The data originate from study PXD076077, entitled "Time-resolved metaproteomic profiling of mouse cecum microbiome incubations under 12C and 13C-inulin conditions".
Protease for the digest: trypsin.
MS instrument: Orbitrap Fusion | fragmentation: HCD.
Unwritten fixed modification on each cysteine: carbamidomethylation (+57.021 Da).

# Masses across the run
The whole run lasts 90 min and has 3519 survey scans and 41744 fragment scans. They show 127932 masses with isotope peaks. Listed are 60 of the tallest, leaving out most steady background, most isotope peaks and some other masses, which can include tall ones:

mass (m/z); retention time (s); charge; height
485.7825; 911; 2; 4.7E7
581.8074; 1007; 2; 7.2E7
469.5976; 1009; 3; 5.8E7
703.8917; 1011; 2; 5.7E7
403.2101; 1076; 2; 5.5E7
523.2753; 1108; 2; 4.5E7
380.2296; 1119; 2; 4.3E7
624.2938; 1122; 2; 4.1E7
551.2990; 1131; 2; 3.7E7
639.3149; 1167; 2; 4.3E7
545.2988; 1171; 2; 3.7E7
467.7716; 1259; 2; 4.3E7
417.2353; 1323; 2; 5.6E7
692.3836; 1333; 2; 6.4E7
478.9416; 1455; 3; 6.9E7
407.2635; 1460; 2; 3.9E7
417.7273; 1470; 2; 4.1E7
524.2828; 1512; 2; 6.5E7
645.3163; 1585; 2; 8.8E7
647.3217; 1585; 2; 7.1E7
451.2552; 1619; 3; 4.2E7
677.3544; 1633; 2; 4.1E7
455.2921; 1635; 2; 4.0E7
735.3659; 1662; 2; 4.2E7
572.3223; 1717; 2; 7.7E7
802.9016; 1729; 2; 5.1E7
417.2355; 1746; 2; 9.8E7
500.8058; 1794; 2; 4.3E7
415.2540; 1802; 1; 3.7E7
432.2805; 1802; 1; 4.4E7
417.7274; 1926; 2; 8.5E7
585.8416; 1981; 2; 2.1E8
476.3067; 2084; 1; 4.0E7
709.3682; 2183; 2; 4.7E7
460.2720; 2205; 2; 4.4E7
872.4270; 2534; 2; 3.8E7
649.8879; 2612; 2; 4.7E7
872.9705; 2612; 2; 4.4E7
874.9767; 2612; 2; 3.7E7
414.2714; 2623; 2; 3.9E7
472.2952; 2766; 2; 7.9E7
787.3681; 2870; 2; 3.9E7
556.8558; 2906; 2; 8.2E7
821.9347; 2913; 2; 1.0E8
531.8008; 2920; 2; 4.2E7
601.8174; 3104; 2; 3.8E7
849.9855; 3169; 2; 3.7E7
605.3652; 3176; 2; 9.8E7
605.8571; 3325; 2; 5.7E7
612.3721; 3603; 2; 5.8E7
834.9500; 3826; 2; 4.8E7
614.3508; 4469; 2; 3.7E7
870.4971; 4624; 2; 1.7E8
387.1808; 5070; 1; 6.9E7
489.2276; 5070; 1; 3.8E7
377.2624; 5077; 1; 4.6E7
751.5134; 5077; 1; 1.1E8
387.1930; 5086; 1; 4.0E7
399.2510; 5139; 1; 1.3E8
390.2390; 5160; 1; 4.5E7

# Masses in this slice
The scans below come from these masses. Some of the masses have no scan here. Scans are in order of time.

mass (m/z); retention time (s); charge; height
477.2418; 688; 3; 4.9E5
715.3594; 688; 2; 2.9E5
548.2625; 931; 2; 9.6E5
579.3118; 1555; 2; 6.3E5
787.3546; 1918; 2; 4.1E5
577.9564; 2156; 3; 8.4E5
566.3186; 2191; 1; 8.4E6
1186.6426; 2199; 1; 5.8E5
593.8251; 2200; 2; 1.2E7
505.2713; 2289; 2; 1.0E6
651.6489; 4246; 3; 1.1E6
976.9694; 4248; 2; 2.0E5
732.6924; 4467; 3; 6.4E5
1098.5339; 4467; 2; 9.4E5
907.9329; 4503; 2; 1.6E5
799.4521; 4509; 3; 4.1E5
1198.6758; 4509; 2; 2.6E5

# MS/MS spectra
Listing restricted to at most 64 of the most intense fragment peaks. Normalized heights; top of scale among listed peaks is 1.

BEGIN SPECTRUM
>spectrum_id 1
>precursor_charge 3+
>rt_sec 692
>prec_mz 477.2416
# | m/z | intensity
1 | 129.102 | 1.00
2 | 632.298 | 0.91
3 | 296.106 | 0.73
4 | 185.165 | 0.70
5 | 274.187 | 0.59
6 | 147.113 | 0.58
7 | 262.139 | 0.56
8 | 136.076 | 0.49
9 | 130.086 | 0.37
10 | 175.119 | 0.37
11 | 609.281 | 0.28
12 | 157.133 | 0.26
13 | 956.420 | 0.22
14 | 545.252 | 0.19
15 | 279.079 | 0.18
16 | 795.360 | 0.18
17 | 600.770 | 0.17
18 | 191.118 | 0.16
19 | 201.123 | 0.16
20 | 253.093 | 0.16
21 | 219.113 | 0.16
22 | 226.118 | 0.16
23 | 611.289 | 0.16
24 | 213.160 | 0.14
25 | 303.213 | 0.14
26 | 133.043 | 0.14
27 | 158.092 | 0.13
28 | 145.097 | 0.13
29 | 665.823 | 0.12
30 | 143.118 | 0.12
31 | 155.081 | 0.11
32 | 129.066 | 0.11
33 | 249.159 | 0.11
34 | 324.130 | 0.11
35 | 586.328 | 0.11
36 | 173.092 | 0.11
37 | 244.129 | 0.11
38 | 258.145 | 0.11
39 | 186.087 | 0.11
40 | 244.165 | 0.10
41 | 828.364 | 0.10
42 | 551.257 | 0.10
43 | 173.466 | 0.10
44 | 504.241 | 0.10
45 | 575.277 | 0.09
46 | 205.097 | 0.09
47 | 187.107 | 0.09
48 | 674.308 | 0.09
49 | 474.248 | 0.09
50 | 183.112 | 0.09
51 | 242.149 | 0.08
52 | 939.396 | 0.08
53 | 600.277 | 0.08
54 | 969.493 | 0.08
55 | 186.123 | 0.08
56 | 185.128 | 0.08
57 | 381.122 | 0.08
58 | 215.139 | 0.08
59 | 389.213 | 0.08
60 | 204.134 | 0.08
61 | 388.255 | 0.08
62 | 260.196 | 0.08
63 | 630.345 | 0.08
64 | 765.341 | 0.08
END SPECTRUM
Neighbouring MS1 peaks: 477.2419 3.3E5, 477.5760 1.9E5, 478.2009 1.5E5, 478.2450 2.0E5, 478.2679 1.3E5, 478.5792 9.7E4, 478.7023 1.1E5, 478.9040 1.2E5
ID: VLQGERPMAADDK - probable, 90%
Assignments:
| m/z | ion |
|---|---|
| 129.102 | y1-H2O |
| 130.086 | y1-NH3 |
| 147.113 | y1 |
| 185.165 | a2 |
| 213.160 | b2 |
| 244.129 | y2-H2O |
| 262.139 | y2 |
| 545.252 | y10 2+ |
| 600.277 | y11-H2O 2+ |
| 600.770 | y11-NH3 2+ |
| 609.281 | y11 2+ |
| 665.823 | y12 2+ |

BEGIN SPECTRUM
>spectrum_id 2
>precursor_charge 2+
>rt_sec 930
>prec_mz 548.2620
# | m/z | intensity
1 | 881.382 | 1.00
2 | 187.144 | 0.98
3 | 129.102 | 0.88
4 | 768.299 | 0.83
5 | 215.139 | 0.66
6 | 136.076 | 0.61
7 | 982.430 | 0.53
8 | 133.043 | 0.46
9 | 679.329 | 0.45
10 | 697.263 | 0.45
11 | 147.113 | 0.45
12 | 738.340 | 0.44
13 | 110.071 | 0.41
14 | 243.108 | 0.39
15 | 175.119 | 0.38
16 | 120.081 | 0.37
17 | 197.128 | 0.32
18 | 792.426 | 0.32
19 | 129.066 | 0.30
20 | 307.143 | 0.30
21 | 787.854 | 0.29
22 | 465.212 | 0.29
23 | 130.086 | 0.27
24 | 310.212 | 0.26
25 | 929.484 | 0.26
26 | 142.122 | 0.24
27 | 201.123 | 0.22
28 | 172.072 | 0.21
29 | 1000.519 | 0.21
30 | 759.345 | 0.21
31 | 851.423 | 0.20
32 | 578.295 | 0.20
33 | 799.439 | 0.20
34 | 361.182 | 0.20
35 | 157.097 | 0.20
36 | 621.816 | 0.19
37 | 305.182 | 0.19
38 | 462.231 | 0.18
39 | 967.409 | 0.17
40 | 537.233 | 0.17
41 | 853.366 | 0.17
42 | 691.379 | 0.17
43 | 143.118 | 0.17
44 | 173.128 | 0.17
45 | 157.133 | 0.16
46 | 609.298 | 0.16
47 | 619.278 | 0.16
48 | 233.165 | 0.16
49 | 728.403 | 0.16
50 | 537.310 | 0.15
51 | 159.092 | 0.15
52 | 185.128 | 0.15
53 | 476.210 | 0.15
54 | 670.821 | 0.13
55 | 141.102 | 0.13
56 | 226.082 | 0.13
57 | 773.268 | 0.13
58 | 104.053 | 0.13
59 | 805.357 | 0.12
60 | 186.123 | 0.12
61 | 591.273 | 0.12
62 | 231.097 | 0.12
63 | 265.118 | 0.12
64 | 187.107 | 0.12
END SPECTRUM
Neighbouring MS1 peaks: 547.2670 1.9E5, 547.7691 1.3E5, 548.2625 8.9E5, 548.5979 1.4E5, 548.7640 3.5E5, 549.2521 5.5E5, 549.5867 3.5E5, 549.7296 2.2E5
ID: ITLACTECK - confident, 99%
Assignments:
| m/z | ion |
|---|---|
| 129.102 | y1-H2O |
| 130.086 | y1-NH3 |
| 133.043 | imm. C(cam) |
| 147.113 | y1 |
| 187.144 | a2 |
| 197.128 | b2-H2O |
| 215.139 | b2 |
| 307.143 | y2 |
| 310.212 | b3-H2O |
| 537.233 | y4 |
| 697.263 | y5 |
| 768.299 | y6 |
| 881.382 | y7 |
| 982.430 | y8 |
Probable co-eluting peptide: AGCDNQAHTLLCGTK (3+, m/z 549.25): b2 129.066, y3 305.182, y4 465.212, y5 578.295, y6 691.379, y7 792.426, y8 929.484, y9 1000.519

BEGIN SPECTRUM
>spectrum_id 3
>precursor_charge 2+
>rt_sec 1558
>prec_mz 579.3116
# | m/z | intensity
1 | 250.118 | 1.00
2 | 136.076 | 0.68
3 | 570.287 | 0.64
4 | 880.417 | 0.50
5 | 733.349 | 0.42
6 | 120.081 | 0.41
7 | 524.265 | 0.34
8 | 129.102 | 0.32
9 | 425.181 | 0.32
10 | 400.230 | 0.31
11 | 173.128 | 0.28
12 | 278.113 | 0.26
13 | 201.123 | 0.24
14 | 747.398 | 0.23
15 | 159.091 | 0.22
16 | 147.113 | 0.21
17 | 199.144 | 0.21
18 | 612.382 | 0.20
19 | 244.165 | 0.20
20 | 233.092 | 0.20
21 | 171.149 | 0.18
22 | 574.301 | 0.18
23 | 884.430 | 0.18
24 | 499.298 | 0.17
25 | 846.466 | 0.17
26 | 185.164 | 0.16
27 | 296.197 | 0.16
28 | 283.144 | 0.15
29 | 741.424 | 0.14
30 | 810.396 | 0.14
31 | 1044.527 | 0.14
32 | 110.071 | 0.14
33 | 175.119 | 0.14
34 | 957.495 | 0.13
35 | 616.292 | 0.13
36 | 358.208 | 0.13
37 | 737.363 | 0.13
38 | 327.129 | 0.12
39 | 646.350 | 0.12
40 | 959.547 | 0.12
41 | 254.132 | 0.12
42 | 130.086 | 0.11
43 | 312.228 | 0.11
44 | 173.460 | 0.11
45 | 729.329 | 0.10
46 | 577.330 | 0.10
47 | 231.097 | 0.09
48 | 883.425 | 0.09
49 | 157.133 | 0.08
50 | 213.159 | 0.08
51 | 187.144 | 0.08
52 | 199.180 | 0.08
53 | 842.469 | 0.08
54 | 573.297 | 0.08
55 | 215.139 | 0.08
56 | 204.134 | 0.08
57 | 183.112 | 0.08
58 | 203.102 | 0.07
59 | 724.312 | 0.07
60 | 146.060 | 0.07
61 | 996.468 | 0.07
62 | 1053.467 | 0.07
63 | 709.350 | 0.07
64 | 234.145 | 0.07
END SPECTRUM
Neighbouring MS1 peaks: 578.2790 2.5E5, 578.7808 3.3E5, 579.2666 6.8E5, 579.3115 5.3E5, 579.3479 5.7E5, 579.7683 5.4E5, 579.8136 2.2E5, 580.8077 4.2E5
ID: ISDTEIVPGAR - confident, 99%
Assignments:
| m/z | ion |
|---|---|
| 173.128 | a2 |
| 175.119 | y1 |
| 183.112 | b2-H2O |
| 201.123 | b2 |
| 400.230 | y4 |
| 499.298 | y5 |
| 612.382 | y6 |
| 741.424 | y7 |
| 842.469 | y8 |
| 957.495 | y9 |
| 1044.527 | y10 |
Probable co-eluting peptide: NYFYPDNPK (2+, m/z 579.27): y1 147.113, y2 244.165, b2 278.113, y3 358.208, b3 425.181, y5 570.287, y6 733.349, y7 880.417

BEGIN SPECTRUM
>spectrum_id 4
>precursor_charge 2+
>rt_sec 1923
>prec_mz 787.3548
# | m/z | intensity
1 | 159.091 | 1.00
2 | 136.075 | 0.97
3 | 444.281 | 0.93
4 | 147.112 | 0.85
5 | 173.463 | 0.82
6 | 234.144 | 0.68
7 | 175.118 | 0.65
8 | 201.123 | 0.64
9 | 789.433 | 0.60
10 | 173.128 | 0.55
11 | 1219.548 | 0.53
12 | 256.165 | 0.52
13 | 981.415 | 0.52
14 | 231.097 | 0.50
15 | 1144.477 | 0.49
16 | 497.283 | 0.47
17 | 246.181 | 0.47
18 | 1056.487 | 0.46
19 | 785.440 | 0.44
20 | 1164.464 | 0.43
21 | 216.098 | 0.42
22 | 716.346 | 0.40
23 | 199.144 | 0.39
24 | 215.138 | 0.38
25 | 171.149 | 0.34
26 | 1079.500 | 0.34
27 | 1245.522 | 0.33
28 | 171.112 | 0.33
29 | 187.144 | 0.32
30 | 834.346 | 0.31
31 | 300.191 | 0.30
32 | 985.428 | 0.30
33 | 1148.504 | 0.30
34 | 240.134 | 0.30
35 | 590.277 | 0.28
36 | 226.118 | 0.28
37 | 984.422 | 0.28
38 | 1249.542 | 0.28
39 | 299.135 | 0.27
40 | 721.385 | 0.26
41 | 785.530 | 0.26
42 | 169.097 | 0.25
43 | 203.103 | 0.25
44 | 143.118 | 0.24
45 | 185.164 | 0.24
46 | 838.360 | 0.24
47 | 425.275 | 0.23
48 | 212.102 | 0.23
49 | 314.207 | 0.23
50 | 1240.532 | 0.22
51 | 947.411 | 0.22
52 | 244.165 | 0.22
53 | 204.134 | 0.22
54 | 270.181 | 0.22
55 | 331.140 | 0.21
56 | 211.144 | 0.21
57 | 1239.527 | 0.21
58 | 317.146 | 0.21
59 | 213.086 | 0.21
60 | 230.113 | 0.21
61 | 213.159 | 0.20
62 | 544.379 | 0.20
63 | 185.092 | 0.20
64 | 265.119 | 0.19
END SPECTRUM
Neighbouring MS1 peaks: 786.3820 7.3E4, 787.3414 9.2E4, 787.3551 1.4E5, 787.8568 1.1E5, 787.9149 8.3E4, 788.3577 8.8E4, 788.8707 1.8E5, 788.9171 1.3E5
ID: ISQTYFDENDDVK - confident, 99%
Assignments:
| m/z | ion |
|---|---|
| 136.075 | imm. Y |
| 147.112 | y1 |
| 173.128 | a2 |
| 201.123 | b2 |
| 246.181 | y2 |
| 299.135 | int SQT-H2O |
| 317.146 | int SQT |
| 590.277 | y5 |
| 834.346 | y7 |
| 838.360 | b7-NH3 |
| 981.415 | y8 |
| 984.422 | b8 |
| 985.428 | b8 iso1 |
| 1144.477 | y9 |
| 1245.522 | y10 |

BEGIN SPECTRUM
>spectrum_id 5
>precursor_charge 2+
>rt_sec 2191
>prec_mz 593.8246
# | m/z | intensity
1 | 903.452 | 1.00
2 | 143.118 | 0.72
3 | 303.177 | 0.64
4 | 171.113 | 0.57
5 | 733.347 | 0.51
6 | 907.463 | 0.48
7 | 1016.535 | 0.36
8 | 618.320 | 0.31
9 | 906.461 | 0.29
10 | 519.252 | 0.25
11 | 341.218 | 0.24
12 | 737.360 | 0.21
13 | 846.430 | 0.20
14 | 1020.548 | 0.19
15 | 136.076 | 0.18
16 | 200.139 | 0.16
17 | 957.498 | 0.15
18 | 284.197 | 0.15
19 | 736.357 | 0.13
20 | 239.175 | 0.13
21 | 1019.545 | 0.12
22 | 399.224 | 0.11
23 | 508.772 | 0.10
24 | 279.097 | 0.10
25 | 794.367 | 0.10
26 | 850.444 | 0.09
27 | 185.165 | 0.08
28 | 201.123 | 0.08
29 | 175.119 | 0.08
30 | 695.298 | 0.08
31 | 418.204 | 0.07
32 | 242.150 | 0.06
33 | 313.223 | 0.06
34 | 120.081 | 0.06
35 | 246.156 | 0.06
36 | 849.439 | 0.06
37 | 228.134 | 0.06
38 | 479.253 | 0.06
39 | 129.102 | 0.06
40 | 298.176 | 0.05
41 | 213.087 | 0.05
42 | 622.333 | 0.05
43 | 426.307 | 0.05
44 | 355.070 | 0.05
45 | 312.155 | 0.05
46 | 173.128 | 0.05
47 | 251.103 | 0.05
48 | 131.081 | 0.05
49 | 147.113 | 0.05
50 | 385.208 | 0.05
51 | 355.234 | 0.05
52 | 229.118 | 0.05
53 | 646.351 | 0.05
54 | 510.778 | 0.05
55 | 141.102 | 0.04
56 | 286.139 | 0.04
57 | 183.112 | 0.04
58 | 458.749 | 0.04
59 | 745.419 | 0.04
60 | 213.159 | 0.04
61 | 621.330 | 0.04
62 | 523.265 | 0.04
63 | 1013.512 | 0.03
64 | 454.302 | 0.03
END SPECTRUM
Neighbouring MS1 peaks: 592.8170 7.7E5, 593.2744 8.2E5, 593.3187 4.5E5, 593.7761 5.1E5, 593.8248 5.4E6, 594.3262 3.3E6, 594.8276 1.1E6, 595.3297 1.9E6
ID: AVIGLDVTDQR - confident, 99%
Assignments:
| m/z | ion |
|---|---|
| 143.118 | a2 |
| 171.113 | b2 |
| 173.128 | int VT-CO |
| 175.119 | y1 |
| 183.112 | int VT-H2O |
| 185.165 | int VI-CO |
| 201.123 | int VT |
| 213.159 | int VI |
| 229.118 | int LD |
| 284.197 | b3 |
| 286.139 | int GLD |
| 303.177 | y2 |
| 313.223 | a4 |
| 341.218 | b4 |
| 385.208 | int GLDV |
| 399.224 | int IGLD |
| 418.204 | y3 |
| 426.307 | a5 |
| 454.302 | b5 |
| 508.772 | y9 2+ |
| 519.252 | y4 |
| 618.320 | y5 |
| 733.347 | y6 |
| 846.430 | y7 |
| 903.452 | y8 |
| 1016.535 | y9 |

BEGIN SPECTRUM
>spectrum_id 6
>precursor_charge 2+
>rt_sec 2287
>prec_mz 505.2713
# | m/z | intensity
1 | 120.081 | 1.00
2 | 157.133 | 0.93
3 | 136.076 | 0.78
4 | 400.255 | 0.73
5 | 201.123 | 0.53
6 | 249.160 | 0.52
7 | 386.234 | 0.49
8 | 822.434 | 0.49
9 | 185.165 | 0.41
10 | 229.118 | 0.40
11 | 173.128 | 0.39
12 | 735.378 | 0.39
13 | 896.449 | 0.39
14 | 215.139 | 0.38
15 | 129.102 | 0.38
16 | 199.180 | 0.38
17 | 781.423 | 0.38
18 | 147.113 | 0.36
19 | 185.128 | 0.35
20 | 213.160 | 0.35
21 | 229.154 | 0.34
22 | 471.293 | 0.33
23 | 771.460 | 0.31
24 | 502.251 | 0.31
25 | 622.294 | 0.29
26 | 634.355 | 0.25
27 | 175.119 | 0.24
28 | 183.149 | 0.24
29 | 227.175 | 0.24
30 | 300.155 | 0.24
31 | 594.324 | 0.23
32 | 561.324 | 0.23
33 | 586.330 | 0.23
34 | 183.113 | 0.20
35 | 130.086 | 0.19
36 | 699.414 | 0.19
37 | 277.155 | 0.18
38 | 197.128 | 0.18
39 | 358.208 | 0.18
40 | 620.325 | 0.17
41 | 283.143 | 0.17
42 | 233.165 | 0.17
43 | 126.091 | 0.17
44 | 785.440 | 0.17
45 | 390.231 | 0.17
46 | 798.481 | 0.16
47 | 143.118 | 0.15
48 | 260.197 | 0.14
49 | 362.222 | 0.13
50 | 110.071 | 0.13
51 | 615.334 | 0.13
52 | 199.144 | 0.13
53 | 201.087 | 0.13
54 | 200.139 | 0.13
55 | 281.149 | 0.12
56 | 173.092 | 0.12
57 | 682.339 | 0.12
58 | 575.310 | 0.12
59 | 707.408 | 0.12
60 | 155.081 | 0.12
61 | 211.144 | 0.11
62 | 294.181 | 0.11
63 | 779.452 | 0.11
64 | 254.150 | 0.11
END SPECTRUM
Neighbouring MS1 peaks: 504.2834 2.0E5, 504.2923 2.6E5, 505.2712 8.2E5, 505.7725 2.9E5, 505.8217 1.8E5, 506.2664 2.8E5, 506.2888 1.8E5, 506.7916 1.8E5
ID: IDFYPNIK - probable, 95%
Assignments:
| m/z | ion |
|---|---|
| 120.081 | imm. F |
| 129.102 | y1-H2O |
| 130.086 | y1-NH3 |
| 136.076 | imm. Y |
| 147.113 | y1 |
| 201.123 | a2 |
| 229.118 | b2 |
| 260.197 | y2 |
| 471.293 | y4 |
| 634.355 | y5 |
| 781.423 | y6 |
| 896.449 | y7 |

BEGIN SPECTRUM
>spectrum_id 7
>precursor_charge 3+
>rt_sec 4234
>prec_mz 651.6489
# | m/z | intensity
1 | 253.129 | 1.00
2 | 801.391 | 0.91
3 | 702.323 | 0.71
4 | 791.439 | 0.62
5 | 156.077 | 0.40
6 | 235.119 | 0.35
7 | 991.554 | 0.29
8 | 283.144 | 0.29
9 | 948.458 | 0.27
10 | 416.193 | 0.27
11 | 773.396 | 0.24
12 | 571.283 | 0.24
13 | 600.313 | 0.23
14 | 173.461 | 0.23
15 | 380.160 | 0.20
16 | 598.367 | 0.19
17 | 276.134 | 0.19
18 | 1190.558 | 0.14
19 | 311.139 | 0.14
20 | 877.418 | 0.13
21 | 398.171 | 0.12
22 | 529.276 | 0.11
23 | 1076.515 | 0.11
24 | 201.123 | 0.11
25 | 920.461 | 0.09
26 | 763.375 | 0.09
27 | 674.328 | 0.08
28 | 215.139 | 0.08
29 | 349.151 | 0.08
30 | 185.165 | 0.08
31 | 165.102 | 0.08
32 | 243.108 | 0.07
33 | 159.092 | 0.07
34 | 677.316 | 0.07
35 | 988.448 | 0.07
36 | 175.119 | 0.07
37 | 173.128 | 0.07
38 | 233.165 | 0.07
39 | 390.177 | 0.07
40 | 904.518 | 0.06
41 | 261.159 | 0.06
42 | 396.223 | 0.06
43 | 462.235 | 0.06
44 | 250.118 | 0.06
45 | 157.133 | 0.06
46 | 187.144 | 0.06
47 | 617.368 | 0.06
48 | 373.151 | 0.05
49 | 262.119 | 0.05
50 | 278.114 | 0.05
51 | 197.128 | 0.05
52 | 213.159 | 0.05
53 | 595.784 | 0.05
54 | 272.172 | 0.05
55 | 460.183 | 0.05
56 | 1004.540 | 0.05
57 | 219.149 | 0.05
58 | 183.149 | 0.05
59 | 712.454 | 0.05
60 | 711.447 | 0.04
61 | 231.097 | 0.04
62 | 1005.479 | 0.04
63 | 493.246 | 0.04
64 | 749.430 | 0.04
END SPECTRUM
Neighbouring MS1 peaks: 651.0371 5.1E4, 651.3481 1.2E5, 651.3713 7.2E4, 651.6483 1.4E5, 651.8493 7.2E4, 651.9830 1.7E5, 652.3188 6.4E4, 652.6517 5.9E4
ID: DRDIAMVFQNYALYPH - confident, 99%
Assignments:
| m/z | ion |
|---|---|
| 156.077 | y1 |
| 235.119 | y2-H2O |
| 243.108 | int QN |
| 250.118 | int NY-CO |
| 253.129 | y2 |
| 276.134 | int FQ |
| 278.114 | int NY |
| 349.151 | int NYA |
| 390.177 | int FQN |
| 416.193 | y3 |
| 462.235 | int NYAL |
| 529.276 | y4 |
| 571.283 | b5 |
| 595.784 | b10 2+ |
| 600.313 | y5 |
| 674.328 | a6 |
| 677.316 | b11 2+ |
| 702.323 | b6 |
| 763.375 | y6 |
| 773.396 | a7 |
| 801.391 | b7 |
| 877.418 | y7 |
| 920.461 | a8 |
| 948.458 | b8 |
| 988.448 | y8-NH3 |
| 1005.479 | y8 |
| 1076.515 | b9 |
| 1190.558 | b10 |

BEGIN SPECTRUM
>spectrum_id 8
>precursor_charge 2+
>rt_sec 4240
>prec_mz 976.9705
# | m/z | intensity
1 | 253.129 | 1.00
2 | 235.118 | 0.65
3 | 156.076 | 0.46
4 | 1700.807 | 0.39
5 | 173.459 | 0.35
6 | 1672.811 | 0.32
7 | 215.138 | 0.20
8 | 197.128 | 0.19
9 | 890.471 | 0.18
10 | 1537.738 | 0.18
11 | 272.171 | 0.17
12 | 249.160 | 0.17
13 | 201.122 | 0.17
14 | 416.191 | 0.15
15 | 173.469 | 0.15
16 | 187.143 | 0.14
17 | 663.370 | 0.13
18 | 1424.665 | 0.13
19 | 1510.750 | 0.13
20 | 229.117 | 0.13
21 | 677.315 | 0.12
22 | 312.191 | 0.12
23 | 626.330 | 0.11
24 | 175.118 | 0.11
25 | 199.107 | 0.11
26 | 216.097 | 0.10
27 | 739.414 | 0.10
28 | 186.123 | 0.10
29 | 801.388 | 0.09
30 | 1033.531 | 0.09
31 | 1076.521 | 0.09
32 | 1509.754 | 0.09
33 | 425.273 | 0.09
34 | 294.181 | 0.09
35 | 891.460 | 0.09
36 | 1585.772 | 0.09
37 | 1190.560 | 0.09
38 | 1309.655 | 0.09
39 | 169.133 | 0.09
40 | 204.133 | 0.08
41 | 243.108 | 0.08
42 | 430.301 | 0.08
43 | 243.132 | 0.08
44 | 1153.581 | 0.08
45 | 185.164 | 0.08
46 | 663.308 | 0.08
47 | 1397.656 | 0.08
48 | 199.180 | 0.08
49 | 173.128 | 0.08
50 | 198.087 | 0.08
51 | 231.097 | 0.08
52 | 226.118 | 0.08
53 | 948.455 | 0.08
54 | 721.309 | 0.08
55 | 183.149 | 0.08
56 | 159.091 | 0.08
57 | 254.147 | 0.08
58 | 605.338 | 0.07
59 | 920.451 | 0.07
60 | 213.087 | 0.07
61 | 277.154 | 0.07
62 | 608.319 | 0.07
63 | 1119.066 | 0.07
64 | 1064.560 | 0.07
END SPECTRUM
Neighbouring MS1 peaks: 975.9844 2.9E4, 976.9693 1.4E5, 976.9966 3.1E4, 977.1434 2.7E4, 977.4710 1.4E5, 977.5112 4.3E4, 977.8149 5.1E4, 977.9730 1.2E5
The same neutral mass as scan 7, in a different charge state and at about the same time. The peaks in common include scan 7's b7, b8, b9, b10, b11 2+, y1, y2 and y3.
ID: DRDIAMVFQNYALYPH - confident, 99%
Assignments:
| m/z | ion |
|---|---|
| 156.076 | y1 |
| 235.118 | y2-H2O |
| 253.129 | y2 |
| 416.191 | y3 |
| 677.315 | b11 2+ |
| 801.388 | b7 |
| 948.455 | b8 |
| 1076.521 | b9 |
| 1190.560 | b10 |
| 1424.665 | b12 |
| 1509.754 | a13 |
| 1510.750 | a13 iso1 |
| 1537.738 | b13 |
| 1672.811 | a14 |
| 1700.807 | b14 |

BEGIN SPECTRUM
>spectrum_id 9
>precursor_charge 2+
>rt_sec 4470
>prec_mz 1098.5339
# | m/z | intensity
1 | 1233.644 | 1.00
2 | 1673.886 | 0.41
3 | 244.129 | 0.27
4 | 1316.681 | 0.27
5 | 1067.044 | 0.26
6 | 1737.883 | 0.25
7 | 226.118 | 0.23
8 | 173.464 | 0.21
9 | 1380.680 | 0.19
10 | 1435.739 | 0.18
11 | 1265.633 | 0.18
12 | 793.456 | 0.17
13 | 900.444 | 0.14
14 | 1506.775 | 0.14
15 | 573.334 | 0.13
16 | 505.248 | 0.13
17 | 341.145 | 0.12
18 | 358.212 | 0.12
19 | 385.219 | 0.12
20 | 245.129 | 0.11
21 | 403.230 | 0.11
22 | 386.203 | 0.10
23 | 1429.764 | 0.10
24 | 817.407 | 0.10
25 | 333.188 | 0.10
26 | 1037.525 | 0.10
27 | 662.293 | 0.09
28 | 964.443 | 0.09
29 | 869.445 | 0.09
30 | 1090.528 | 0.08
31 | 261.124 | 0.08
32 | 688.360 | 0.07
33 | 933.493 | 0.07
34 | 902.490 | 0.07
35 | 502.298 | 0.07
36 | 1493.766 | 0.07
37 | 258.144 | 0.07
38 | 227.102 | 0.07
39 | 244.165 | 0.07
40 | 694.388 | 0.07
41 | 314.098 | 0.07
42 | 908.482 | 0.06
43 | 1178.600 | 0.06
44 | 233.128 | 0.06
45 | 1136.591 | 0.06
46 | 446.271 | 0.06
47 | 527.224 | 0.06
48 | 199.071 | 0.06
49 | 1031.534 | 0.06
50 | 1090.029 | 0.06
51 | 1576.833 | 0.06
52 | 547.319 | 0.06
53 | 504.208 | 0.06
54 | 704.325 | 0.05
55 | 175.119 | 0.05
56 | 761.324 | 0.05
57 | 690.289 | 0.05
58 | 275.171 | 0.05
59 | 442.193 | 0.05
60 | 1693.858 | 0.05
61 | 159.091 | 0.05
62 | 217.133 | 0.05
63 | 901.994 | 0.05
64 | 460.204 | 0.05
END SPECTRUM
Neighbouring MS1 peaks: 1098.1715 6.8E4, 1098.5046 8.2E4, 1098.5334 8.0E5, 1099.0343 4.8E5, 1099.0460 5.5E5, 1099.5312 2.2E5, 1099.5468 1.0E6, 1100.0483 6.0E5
ID: YPENWAGLSFETLDAVQQK - confident, 99%
Assignments:
| m/z | ion |
|---|---|
| 159.091 | imm. W |
| 233.128 | a2 |
| 258.144 | y2-NH3 |
| 261.124 | b2 |
| 275.171 | y2 |
| 341.145 | int PEN |
| 385.219 | y3-H2O |
| 386.203 | y3-NH3 |
| 403.230 | y3 |
| 502.298 | y4 |
| 504.208 | b4 |
| 527.224 | int PENW |
| 573.334 | y5 |
| 662.293 | a5 |
| 688.360 | y6 |
| 690.289 | b5 |
| 761.324 | b6 |
| 902.490 | y8 |
| 1031.534 | y9 |
| 1178.600 | y10 |
| 1265.633 | y11 |
| 1435.739 | y13 |
| 1506.775 | y14 |

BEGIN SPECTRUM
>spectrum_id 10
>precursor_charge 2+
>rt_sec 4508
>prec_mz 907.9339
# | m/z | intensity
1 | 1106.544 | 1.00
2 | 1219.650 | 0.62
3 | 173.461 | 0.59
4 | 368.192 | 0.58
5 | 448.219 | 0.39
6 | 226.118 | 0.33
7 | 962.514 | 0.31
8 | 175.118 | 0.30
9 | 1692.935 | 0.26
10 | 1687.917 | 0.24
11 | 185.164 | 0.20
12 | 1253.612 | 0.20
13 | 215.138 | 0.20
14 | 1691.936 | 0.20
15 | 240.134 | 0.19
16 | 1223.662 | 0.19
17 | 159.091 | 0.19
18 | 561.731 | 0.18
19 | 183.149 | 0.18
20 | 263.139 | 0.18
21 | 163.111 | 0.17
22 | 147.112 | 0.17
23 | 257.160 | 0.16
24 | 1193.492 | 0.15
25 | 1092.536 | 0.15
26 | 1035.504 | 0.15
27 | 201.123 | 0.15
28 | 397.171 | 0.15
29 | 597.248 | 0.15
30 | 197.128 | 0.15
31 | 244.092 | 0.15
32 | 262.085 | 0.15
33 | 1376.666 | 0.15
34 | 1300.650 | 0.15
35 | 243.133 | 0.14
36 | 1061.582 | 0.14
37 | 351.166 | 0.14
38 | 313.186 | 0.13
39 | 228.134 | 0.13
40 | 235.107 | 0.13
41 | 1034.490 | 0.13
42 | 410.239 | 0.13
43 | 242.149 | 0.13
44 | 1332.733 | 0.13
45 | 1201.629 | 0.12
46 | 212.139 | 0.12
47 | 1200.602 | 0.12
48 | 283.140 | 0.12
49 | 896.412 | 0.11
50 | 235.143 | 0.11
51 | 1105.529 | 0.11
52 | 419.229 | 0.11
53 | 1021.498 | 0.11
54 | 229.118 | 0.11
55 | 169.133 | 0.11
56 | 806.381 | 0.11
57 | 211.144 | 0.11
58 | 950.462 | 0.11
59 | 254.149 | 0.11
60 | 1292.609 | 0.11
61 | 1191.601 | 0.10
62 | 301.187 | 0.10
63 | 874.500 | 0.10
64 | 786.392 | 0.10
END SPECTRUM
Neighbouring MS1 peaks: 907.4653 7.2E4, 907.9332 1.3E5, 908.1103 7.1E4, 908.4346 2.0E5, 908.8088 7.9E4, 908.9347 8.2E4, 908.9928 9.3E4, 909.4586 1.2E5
ID: EGIDFFPLSVEYNER - probable, 90%
Assignments:
| m/z | ion |
|---|---|
| 175.118 | y1 |
| 397.171 | b4-H2O |
| 896.412 | y7 |
| 1106.544 | y9 |
| 1253.612 | y10 |

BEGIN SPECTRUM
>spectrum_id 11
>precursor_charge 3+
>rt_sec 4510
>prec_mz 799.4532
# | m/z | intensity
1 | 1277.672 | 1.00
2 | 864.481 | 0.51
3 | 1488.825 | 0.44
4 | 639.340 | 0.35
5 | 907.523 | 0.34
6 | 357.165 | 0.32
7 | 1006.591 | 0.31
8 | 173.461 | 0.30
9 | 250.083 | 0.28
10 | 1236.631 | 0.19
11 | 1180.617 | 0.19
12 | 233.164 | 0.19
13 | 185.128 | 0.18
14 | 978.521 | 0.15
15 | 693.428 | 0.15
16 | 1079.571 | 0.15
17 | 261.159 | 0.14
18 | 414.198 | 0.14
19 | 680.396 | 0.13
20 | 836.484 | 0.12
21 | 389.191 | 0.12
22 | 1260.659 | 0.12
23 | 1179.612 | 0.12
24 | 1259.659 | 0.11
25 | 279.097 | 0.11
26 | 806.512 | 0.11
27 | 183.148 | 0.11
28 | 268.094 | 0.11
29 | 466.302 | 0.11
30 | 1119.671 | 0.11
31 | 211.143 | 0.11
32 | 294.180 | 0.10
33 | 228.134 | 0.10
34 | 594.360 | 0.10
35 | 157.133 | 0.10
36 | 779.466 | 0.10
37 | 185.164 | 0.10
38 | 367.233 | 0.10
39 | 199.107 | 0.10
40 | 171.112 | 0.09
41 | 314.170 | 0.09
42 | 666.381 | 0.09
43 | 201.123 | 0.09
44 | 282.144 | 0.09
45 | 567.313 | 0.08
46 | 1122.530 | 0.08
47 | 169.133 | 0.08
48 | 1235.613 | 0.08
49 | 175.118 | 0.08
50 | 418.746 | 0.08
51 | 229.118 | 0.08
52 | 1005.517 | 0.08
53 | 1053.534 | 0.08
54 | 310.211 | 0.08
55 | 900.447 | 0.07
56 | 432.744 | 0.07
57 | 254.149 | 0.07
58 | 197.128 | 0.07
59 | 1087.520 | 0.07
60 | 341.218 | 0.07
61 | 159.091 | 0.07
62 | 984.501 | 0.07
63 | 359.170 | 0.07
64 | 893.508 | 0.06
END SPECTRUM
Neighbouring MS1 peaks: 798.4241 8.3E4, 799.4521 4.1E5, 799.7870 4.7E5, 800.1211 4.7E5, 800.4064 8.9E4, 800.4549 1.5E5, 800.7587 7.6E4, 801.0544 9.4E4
ID: VAEPIGVVAAVIPTTNPTSTAIFK - confident, 98%
Assignments:
| m/z | ion |
|---|---|
| 157.133 | int AI-CO |
| 171.112 | b2 |
| 183.148 | int PI-CO |
| 185.128 | int AI |
| 199.107 | int PT |
| 211.143 | int PI |
| 233.164 | int IF-CO |
| 261.159 | int IF |
| 282.144 | b3-H2O |
| 294.180 | y2 |
| 310.211 | int VIP |
| 341.218 | int VVAA |
| 367.233 | int PIGV |
| 414.198 | int PTTN |
| 432.744 | y8 2+ |
| 466.302 | int PIGVV |
| 567.313 | b6 |
| 639.340 | y12 2+ |
| 666.381 | b7 |
| 836.484 | b9 |
| 864.481 | y8 |
| 907.523 | b10 |
| 978.521 | y9 |
| 1006.591 | b11 |
| 1079.571 | y10 |
| 1119.671 | b12 |
| 1180.617 | y11 |
| 1259.659 | y12-H2O |
| 1260.659 | y12-H2O iso1 |
| 1277.672 | y12 |

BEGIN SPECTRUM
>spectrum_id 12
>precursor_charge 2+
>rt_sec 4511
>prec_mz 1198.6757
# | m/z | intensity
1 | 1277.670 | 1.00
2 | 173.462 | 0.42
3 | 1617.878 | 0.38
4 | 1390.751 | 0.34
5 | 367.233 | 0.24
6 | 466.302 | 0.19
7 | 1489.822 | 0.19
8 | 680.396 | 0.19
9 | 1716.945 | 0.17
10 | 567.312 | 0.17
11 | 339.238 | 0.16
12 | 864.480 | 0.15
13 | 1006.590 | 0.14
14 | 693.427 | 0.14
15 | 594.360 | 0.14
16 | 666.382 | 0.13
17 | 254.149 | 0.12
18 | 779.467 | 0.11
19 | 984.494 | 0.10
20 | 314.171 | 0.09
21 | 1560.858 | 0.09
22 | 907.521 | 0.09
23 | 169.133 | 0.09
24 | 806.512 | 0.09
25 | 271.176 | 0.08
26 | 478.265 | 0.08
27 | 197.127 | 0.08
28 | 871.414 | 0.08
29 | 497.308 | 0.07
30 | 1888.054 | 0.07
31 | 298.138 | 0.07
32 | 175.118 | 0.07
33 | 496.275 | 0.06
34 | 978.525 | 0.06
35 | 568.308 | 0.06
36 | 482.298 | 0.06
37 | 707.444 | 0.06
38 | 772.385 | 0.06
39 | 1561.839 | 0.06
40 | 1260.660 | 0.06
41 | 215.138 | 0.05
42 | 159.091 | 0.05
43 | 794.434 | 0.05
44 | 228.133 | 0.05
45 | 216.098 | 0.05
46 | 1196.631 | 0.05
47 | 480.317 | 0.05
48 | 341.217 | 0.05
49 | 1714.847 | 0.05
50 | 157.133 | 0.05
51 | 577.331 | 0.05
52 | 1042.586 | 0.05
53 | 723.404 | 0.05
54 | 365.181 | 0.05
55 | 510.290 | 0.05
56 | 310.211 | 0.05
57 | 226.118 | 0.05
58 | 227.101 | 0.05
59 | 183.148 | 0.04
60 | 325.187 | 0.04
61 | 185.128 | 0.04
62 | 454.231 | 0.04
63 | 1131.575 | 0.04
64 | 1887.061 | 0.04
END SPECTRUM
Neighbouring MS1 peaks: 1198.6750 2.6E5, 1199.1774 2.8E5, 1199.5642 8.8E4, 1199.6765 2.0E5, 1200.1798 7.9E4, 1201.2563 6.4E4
Same neutral mass as scan 11, in a different charge state and at about the same time. Recurring here: that scan's b6, b7, b10, b11, y8, y9 and y12.
ID: VAEPIGVVAAVIPTTNPTSTAIFK - probable, 90%
Assignments:
| m/z | ion |
|---|---|
| 298.138 | int AEP |
| 310.211 | int VIP |
| 341.217 | int VVAA |
| 367.233 | int PIGV |
| 466.302 | int PIGVV |
| 482.298 | a5 |
| 510.290 | b5 |
| 567.312 | b6 |
| 666.382 | b7 |
| 864.480 | y8 |
| 907.521 | b10 |
| 978.525 | y9 |
| 1006.590 | b11 |
| 1277.670 | y12 |
| 1390.751 | y13 |
| 1489.822 | y14 |
| 1560.858 | y15 |
| 1887.061 | y19 |
| 1888.054 | y19 iso1 |

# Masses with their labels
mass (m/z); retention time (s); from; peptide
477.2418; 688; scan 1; VLQGERPMAADDK
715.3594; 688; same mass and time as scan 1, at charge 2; VLQGERPMAADDK
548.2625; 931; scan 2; ITLACTECK
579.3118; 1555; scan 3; ISDTEIVPGAR
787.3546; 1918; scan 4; ISQTYFDENDDVK
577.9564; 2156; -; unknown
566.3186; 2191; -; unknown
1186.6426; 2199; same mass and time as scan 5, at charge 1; AVIGLDVTDQR
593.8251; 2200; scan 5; AVIGLDVTDQR
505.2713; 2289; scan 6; IDFYPNIK
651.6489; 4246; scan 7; DRDIAMVFQNYALYPH
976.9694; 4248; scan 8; DRDIAMVFQNYALYPH
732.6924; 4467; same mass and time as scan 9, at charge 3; YPENWAGLSFETLDAVQQK
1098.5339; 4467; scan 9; YPENWAGLSFETLDAVQQK
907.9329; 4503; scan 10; EGIDFFPLSVEYNER
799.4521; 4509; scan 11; VAEPIGVVAAVIPTTNPTSTAIFK
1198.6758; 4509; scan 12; VAEPIGVVAAVIPTTNPTSTAIFK